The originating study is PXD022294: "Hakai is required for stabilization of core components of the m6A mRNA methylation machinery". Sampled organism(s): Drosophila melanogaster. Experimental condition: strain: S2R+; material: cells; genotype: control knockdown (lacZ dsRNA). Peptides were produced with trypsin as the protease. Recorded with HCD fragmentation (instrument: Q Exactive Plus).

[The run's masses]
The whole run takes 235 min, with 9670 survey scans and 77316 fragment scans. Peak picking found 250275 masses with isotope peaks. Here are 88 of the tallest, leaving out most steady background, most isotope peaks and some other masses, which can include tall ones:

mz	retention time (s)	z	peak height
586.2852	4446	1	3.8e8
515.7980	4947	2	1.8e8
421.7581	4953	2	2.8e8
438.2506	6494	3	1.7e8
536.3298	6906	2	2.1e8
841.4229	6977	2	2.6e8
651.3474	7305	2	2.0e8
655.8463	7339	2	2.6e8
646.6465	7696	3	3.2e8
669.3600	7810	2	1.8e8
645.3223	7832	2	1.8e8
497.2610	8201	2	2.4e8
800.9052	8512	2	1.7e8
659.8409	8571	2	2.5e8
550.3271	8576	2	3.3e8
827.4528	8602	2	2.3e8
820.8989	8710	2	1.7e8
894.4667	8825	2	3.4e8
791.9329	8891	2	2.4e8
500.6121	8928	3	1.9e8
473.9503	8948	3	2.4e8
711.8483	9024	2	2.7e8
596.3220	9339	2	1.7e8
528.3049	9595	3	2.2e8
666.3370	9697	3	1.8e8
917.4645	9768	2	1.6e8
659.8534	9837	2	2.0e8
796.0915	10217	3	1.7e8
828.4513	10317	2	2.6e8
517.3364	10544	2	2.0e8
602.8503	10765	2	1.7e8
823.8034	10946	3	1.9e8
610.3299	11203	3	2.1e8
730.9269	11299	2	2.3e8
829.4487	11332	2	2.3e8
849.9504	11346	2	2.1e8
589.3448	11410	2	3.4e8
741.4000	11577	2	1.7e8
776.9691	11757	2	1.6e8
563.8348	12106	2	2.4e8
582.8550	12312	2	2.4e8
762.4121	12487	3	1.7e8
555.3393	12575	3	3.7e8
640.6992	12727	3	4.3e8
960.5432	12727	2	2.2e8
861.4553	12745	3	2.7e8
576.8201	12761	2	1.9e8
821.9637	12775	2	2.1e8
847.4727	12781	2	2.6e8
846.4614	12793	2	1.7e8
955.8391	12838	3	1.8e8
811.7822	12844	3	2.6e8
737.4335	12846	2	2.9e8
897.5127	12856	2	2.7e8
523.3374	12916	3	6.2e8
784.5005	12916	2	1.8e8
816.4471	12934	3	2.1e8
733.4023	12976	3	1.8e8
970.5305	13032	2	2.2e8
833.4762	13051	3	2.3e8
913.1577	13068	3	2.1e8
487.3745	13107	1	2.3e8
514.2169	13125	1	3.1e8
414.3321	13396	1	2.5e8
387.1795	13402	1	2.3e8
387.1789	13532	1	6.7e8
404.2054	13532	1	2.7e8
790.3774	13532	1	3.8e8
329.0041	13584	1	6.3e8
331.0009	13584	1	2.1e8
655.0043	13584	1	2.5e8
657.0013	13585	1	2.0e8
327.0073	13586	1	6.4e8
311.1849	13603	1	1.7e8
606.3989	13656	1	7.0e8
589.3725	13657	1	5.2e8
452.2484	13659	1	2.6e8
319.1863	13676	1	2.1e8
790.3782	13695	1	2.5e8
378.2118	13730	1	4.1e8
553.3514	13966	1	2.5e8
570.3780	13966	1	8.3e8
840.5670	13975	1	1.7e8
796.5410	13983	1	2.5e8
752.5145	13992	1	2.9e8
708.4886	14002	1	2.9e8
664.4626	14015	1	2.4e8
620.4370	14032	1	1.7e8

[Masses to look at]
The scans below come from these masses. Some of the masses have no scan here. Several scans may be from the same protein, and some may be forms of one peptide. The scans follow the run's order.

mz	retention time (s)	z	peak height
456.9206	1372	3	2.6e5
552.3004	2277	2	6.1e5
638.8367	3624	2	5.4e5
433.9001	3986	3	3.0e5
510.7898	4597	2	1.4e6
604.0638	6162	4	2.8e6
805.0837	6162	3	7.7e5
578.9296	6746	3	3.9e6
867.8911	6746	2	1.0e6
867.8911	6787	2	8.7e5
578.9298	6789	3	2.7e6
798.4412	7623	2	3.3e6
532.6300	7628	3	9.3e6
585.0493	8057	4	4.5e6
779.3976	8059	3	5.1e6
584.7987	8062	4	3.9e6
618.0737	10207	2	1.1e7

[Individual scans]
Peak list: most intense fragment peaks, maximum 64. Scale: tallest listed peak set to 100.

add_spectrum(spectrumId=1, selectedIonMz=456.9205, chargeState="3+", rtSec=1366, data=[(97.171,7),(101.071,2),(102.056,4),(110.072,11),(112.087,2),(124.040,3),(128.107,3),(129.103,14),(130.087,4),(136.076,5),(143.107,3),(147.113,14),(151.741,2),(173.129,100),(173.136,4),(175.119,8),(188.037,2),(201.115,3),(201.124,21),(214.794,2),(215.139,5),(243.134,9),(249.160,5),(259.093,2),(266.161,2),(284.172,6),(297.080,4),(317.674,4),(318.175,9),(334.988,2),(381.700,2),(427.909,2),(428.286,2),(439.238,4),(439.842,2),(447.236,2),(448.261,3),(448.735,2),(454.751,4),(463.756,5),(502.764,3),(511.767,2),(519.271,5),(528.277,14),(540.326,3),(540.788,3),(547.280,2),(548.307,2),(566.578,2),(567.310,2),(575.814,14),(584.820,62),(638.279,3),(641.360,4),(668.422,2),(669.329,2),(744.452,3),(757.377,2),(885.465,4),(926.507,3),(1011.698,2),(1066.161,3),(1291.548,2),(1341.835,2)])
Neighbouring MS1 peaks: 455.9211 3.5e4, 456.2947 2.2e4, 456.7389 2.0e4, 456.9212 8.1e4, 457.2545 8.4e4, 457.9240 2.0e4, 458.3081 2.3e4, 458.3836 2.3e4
Peaks accounted for: 101.071 immonium Q; 102.056 immonium E; 110.072 immonium H; 129.103 y1-H2O+; 130.087 y1-NH3+; 147.113 y1+; 173.129 a2+; 201.124 b2+; 215.139 int. LE-CO; 243.134 int. LE; 259.093 int. EE; 266.161 y2-H2O+; 284.172 y2+; 427.909 y10+++; 454.751 y7-H2O++; 463.756 y7++; 519.271 y8-H2O++; 528.277 y8++; 540.326 y4+; 575.814 y9-H2O++; 584.820 y9++; 641.360 y10++; 668.422 y5+; 926.507 y7+
Potential peptides: {"SILEEEKQKHK": 0.99}
Protein: Dilute class unconventional myosin, isoform C (didum, A1Z6Z8)

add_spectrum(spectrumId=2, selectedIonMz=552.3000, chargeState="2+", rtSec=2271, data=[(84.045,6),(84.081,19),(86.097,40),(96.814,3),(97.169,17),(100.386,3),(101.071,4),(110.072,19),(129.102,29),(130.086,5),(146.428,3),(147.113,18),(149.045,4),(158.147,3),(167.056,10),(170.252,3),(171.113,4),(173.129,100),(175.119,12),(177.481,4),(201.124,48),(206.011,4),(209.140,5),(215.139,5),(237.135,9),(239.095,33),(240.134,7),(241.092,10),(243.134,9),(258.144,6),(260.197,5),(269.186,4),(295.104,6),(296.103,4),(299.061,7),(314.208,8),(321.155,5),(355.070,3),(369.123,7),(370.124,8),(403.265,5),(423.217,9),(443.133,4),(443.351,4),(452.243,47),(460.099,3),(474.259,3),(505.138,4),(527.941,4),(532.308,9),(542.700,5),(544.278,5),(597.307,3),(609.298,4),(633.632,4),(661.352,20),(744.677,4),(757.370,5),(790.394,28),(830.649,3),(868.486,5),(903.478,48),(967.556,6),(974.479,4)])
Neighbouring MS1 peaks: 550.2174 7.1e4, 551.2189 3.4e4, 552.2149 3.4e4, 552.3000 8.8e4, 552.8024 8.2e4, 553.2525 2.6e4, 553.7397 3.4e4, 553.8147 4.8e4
Compared with scan 1, this peptide measures about 265.15 Da lighter. Shared peaks include scan 1's b2+ and y1+. Moved by the same mass, divided by the ion's charge: scan 1's y5+ to 403.265 (y3+ here), y7+ to 661.352 (y5+ here), y9++ to 452.243 (y7++ here).
Peaks accounted for: 84.045 immonium E-H2O; 84.081 immonium K-NH3; 86.097 immonium L/I; 101.071 immonium Q; 129.102 y1-H2O+; 130.086 y1-NH3+; 147.113 y1+; 173.129 a2+; 201.124 b2+; 215.139 int. LE-CO; 243.134 int. LE; 258.144 y2-NH3+; 314.208 b3+; 403.265 y3+; 452.243 y7++; 532.308 y4+; 661.352 y5+; 790.394 y6+; 903.478 y7+
Potential peptides: {"SILEEEKQK": 0.99}
Protein: Dilute class unconventional myosin, isoform C (didum, A1Z6Z8)

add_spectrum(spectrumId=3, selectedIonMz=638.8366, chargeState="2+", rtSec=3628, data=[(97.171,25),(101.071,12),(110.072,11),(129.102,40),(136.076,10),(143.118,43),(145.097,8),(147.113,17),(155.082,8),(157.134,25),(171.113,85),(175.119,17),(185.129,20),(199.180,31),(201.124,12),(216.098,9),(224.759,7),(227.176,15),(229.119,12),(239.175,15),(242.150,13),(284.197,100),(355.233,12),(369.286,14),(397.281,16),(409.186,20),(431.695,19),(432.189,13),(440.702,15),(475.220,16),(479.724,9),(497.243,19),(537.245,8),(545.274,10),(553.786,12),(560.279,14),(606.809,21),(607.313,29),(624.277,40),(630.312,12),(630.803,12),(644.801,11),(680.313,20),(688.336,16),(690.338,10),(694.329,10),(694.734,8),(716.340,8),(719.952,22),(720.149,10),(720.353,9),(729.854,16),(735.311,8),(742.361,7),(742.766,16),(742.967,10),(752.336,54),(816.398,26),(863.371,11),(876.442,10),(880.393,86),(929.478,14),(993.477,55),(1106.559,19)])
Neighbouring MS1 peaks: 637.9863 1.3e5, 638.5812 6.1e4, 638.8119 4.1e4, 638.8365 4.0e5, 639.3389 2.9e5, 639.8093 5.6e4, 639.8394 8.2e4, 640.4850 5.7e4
Peaks accounted for: 101.071 immonium Q; 143.118 a2+; 171.113 b2+; 175.119 y1+; 199.180 int. LL-CO; 216.098 int. QS; 227.176 int. LL; 242.150 int. LQ; 284.197 b3+; 355.233 int. LLQ; 369.286 a4+; 397.281 b4+; 409.186 y3+; 431.695 y7-H2O++; 432.189 y7-NH3++; 440.702 y7++; 497.243 y8++; 537.245 y4+; 545.274 y9-NH3++; 553.786 y9++; 560.279 y5-CH4SO+; 624.277 y5+; 688.336 y6-CH4SO+; 735.311 y6-NH3+; 752.336 y6+; 816.398 y7-CH4SO+; 863.371 y7-NH3+; 880.393 y7+; 929.478 y8-CH4SO+; 993.477 y8+; 1106.559 y9+
Potential peptides: {"AVLLQQSQSM(+15.99)R": 0.99}
Protein: Dilute class unconventional myosin, isoform C (didum, A1Z6Z8)

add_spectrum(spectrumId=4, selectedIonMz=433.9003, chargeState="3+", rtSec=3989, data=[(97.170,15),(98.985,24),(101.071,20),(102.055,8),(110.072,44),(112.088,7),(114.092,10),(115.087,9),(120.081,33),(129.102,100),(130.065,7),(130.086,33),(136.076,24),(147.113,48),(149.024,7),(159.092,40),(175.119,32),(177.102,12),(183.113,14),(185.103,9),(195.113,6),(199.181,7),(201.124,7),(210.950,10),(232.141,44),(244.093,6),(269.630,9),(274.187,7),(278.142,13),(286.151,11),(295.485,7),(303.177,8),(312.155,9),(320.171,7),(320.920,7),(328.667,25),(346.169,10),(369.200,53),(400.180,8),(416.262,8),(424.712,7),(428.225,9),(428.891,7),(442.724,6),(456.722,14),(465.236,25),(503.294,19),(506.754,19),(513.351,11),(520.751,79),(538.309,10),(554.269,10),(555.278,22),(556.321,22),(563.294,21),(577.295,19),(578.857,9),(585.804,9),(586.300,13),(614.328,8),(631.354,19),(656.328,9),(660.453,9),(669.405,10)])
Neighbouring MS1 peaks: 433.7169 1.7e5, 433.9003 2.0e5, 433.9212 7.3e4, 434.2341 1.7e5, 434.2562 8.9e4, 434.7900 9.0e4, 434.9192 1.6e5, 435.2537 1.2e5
Peaks accounted for: 101.071 immonium Q; 102.055 immonium E; 112.088 immonium R-NH3; 129.102 y1-H2O+; 130.086 y1-NH3+; 147.113 y1+; 286.151 b4++; 400.180 b5++; 428.225 prec-NH3+++; 456.722 b6++; 520.751 b7++; 554.269 b4-NH3+; 563.294 y8-H2O++; 577.295 b8++
Potential peptides: {"RREEC(+125.05)IQLK": 0.99}
Protein: Dilute class unconventional myosin, isoform C (didum, A1Z6Z8)

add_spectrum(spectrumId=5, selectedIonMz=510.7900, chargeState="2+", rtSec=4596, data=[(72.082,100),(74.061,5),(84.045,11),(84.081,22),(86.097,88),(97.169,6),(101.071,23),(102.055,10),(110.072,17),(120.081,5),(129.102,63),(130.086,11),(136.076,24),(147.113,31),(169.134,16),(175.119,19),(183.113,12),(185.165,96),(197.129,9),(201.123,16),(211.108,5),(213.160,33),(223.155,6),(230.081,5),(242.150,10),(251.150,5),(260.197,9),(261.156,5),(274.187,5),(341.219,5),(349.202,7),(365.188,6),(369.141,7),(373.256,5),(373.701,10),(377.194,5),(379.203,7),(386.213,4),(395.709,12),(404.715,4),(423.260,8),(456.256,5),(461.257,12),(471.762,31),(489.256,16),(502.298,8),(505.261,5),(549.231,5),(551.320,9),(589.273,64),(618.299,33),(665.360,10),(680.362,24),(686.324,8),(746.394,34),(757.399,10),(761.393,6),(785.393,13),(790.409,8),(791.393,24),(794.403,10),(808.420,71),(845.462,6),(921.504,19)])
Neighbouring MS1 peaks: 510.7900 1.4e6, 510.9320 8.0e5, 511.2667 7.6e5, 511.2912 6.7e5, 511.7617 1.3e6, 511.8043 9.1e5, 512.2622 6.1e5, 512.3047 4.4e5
Peaks accounted for: 72.082 immonium V; 84.045 immonium E-H2O; 84.081 immonium K-NH3; 86.097 immonium L/I; 101.071 immonium Q; 102.055 immonium E; 129.102 y1-H2O+; 130.086 y1-NH3+; 136.076 immonium Y; 147.113 y1+; 185.165 a2+; 213.160 b2+; 242.150 int. LQ; 260.197 y2+; 341.219 b3+; 395.709 y6-H2O++; 404.715 y6++; 423.260 y3+; 461.257 y7++; 549.231 int. QEQY; 551.320 y4+; 680.362 y5+; 790.409 y6-H2O+; 791.393 y6-NH3+; 808.420 y6+; 921.504 y7+
Potential peptides: {"VLQEQYIK": 0.99}
Protein: Dilute class unconventional myosin, isoform C (didum, A1Z6Z8)
Likely also present: EVEYEVVR, charge 2, m/z 511.76; its peaks: 175.119 y1+; 274.187 y2+; 373.256 y3+; 502.298 y4+; 665.360 y5+; 794.403 y6+

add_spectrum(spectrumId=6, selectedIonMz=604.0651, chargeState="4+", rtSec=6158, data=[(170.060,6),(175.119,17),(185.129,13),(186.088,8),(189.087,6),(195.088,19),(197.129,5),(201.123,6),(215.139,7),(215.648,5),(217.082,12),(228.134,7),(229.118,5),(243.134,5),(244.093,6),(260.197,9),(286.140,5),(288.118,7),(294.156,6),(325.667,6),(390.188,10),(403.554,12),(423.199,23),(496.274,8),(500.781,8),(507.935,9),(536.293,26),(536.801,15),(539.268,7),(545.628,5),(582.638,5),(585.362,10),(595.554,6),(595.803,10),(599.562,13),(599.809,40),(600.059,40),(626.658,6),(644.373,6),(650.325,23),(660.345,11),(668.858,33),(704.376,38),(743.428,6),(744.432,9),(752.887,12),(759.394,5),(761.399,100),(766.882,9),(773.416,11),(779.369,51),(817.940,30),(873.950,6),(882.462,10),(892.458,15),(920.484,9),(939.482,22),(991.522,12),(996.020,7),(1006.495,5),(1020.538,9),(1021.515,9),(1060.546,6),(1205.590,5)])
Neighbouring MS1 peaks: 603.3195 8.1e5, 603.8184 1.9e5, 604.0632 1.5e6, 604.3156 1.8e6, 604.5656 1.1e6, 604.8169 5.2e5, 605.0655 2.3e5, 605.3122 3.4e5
Peaks accounted for: 175.119 y1+; 185.129 int. AL; 186.088 int. NA; 195.088 b2+; 201.123 int. VE-CO; 215.139 int. EI-CO; 215.648 y3++; 228.134 int. IN; 229.118 int. VE; 243.134 int. EI; 244.093 int. NE; 286.140 int. GVE; 294.156 b3+; 325.667 b6++; 390.188 b7++; 403.554 y10+++; 423.199 b4+; 500.781 y8++; 507.935 y13+++; 539.268 b10++; 545.628 y14+++; 599.562 prec-H2O++++; 599.809 prec-NH3++++; 600.059 prec-NH3++++ iso1; 626.658 y16+++; 650.325 b6+; 660.345 y11-NH3++; 668.858 y11++; 704.376 y12++; 752.887 y13-NH3++; 759.394 y20+++; 761.399 y13++; 779.369 b7+; 817.940 y14++; 873.950 y15-NH3++; 882.462 y15++; 892.458 b8+; 939.482 y16++; 996.020 y17++; 1006.495 b9+; 1060.546 y18++; 1205.590 b11+
Potential peptides: {"HGVEINELNAQHAALQEEVRR": 0.99}
Protein: Dilute class unconventional myosin, isoform C (didum, A1Z6Z8)
Likely also present: SEAFEQEIVR, charge 2, m/z 604.30; its peaks: 217.082 b2+; 288.118 b3+; 644.373 y5+; 773.416 y6+; 920.484 y7+; 991.522 y8+

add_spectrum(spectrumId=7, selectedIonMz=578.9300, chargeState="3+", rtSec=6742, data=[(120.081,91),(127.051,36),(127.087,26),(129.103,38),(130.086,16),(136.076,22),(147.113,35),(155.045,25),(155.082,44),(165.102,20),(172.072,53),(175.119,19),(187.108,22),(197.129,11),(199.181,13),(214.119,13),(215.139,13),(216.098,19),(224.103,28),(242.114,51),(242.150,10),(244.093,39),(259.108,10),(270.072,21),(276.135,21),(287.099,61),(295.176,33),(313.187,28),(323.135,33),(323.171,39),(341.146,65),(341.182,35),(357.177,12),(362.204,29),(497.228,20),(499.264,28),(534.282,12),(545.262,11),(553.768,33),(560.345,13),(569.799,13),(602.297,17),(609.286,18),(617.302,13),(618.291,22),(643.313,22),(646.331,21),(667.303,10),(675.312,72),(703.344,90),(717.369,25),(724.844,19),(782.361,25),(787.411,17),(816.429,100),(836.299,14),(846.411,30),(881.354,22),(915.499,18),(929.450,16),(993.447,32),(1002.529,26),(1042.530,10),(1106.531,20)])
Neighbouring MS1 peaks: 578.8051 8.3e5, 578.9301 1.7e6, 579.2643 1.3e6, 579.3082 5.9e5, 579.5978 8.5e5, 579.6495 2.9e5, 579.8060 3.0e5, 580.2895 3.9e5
Peaks accounted for: 120.081 immonium F; 129.103 y1-H2O+; 130.086 y1-NH3+; 147.113 y1+; 155.045 b2-NH3+; 172.072 b2+; 270.072 b3-NH3+; 287.099 b3+; 357.177 int. NEL; 362.204 y3+; 497.228 y8++; 499.264 y4+; 545.262 y9-NH3++; 553.768 y9++; 609.286 y10-H2O++; 618.291 y10++; 643.313 y11-CH4SO++; 646.331 y5+; 675.312 y11++; 717.369 y6+; 724.844 y12++; 782.361 y13++; 846.411 y7+; 929.450 y8-CH4SO+; 993.447 y8+; 1042.530 y9-CH4SO+; 1106.531 y9+
Potential peptides: {"GNDVNELM(+15.99)EAFHSQK": 0.99}
Protein: Dilute class unconventional myosin, isoform C (didum, A1Z6Z8)

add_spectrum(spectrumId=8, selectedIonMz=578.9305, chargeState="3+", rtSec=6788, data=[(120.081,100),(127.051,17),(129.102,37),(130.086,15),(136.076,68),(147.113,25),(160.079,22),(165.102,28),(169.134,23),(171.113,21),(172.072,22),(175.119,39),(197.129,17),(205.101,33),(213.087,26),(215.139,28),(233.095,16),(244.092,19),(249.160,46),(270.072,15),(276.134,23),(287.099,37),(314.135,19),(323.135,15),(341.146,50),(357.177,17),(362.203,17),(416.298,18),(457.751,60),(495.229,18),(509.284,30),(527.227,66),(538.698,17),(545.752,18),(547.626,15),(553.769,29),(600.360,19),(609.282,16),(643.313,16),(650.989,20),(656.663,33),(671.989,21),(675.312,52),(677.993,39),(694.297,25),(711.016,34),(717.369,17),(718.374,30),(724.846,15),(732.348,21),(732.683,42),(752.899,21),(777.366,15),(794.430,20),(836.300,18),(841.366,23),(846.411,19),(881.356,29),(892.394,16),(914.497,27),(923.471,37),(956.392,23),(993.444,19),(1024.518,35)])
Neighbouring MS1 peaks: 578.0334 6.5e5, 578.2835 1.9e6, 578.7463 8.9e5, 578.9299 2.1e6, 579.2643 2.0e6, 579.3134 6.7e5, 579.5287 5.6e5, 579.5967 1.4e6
Same precursor as scan 7. The peaks in common include scan 7's y1+, y3+, y6+, y7+, y8+, y9++, y11++ and y12++.
Peaks accounted for: 120.081 immonium F; 129.102 y1-H2O+; 130.086 y1-NH3+; 147.113 y1+; 172.072 b2+; 270.072 b3-NH3+; 287.099 b3+; 357.177 int. NEL; 362.203 y3+; 553.769 y9++; 609.282 y10-H2O++; 643.313 y11-CH4SO++; 675.312 y11++; 717.369 y6+; 724.846 y12++; 846.411 y7+; 993.444 y8+
Potential peptides: {"GNDVNELM(+15.99)EAFHSQK": 0.99}
Protein: Dilute class unconventional myosin, isoform C (didum, A1Z6Z8)

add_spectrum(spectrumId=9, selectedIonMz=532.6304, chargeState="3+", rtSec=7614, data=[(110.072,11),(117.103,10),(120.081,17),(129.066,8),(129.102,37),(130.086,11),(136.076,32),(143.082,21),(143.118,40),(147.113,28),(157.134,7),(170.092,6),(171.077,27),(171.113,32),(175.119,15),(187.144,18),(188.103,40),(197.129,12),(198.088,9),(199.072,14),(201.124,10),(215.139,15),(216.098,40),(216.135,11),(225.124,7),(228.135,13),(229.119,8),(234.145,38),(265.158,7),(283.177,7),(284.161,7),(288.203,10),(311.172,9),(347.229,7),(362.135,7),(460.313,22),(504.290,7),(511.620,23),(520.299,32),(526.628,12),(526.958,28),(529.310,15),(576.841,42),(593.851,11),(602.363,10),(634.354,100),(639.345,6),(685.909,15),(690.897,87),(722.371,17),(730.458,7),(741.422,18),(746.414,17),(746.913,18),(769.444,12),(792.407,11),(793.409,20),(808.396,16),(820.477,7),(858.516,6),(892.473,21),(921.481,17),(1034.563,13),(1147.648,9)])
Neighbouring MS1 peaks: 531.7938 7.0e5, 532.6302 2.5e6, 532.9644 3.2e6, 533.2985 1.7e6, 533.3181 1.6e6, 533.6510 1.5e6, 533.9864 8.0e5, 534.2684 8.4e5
Peaks accounted for: 129.102 y1-H2O+; 130.086 y1-NH3+; 147.113 y1+; 187.144 int. TL-CO; 188.103 a2+; 197.129 int. TL-H2O; 198.088 b2-H2O+; 199.072 b2-NH3+; 201.124 int. LS; 215.139 int. TL; 216.098 b2+; 216.135 y2-H2O+; 228.135 int. IN; 229.119 int. LD; 234.145 y2+; 311.172 b3-H2O+; 347.229 y3+; 460.313 y4+; 520.299 y9++; 526.628 prec-H2O+++; 526.958 prec-NH3+++; 576.841 y10++; 634.354 y11++; 690.897 y12++; 741.422 y13++; 769.444 y7+
Potential peptides: {"NTLDINRPPDLLSK": 0.99}
Protein: Dilute class unconventional myosin, isoform C (didum, A1Z6Z8)

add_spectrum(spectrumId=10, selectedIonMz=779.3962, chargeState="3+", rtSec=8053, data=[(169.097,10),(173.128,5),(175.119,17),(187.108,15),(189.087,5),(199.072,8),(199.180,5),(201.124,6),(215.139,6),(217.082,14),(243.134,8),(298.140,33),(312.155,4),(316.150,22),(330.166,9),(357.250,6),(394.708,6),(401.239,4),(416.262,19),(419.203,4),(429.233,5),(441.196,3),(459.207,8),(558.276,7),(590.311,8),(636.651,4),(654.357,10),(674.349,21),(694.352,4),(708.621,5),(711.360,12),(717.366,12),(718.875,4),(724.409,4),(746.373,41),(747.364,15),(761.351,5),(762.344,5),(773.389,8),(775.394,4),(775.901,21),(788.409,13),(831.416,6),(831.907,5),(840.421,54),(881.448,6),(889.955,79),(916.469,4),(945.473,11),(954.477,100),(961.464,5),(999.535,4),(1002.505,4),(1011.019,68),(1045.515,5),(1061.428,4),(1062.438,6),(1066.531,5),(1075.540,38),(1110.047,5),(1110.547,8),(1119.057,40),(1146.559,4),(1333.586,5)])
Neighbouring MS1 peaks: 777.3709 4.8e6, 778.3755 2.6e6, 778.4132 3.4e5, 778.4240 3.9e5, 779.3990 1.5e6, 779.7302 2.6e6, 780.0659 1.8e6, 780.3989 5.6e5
Peaks accounted for: 169.097 b2-H2O+; 175.119 y1+; 187.108 b2+; 189.087 int. SE-CO; 199.072 int. SE-H2O; 215.139 int. EL-CO; 217.082 int. SE; 243.134 int. EL; 298.140 b3-H2O+; 312.155 int. SEL-H2O; 316.150 b3+; 330.166 int. SEL; 401.239 a4+; 416.262 y3+; 429.233 b4+; 459.207 int. SELE; 558.276 b5+; 590.311 y9++; 654.357 y10++; 674.349 y16+++; 694.352 y5+; 717.366 y17+++; 718.875 y11++; 746.373 y18+++; 773.389 prec-H2O+++; 775.901 y12++; 831.416 y13-H2O++; 831.907 y13-NH3++; 840.421 y13++; 881.448 y14-NH3++; 889.955 y14++; 945.473 y15-H2O++; 954.477 y15++; 1002.505 y16-NH3++; 1011.019 y16++; 1066.531 y8+; 1075.540 y17++; 1110.047 y18-H2O++; 1110.547 y18-NH3++; 1119.057 y18++
Potential peptides: {"VSELEVENEKLRSEYDQLR": 0.99}
Protein: Dilute class unconventional myosin, isoform C (didum, A1Z6Z8)

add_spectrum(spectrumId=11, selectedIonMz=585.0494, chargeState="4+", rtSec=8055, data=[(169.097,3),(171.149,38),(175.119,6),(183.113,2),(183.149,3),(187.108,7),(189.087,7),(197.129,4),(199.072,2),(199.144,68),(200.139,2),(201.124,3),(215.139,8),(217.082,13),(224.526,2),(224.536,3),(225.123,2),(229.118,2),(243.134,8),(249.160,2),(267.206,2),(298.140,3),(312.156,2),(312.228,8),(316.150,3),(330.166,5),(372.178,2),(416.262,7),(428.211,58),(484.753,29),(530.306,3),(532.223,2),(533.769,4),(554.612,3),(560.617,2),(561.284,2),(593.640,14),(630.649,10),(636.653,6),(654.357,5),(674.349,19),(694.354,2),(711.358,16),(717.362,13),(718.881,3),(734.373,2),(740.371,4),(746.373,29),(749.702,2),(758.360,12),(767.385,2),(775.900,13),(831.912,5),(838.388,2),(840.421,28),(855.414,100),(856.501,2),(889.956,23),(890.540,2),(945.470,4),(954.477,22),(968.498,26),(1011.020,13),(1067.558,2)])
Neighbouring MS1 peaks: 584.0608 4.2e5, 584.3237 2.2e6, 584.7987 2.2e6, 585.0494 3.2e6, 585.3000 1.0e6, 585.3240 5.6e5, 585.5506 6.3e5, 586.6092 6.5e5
Peaks accounted for: 169.097 b2-H2O+; 175.119 y1+; 187.108 b2+; 298.140 b3-H2O+; 312.156 int. SEL-H2O; 316.150 b3+; 330.166 int. SEL; 372.178 int. ELE; 416.262 y3+; 533.769 y8++; 560.617 y13+++; 593.640 y14+++; 636.653 y15+++; 654.357 y10++; 674.349 y16+++; 694.354 y5+; 717.362 y17+++; 718.881 y11++; 746.373 y18+++; 767.385 y12-NH3++; 775.900 y12++; 831.912 y13-NH3++; 840.421 y13++; 889.956 y14++; 945.470 y15-H2O++; 954.477 y15++; 1011.020 y16++
Potential peptides: {"VSELEVENEKLRSEYDQLR at M+1": 0.99}
Protein: Dilute class unconventional myosin, isoform C (didum, A1Z6Z8)

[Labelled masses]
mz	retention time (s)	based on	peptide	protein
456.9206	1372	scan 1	SILEEEKQKHK	didum
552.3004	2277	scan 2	SILEEEKQK	didum
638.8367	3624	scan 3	AVLLQQSQSM(+15.99)R	didum
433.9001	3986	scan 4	RREEC(+125.05)IQLK	didum
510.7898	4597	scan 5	VLQEQYIK	didum
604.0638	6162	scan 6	HGVEINELNAQHAALQEEVRR	didum
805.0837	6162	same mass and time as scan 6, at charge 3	HGVEINELNAQHAALQEEVRR	didum
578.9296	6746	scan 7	GNDVNELM(+15.99)EAFHSQK	didum
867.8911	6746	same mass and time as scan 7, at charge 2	GNDVNELM(+15.99)EAFHSQK	didum
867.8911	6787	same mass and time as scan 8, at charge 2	GNDVNELM(+15.99)EAFHSQK	didum
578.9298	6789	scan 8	GNDVNELM(+15.99)EAFHSQK	didum
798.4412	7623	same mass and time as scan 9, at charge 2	NTLDINRPPDLLSK	didum
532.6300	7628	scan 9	NTLDINRPPDLLSK	didum
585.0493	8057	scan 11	VSELEVENEKLRSEYDQLR at M+1	didum
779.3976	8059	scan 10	VSELEVENEKLRSEYDQLR	didum
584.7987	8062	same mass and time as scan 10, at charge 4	VSELEVENEKLRSEYDQLR	didum
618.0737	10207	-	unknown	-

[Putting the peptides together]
- Scans 1, 2, 3, 4, 5, 6, 7, 8, 9, 10 and 11: 9 peptides of Dilute class unconventional myosin, isoform C (didum, A1Z6Z8). These scans cover residues 1134-1147, 1163-1181, 1195-1213, 1218-1258 and 1269-1283 of its 1800 residues.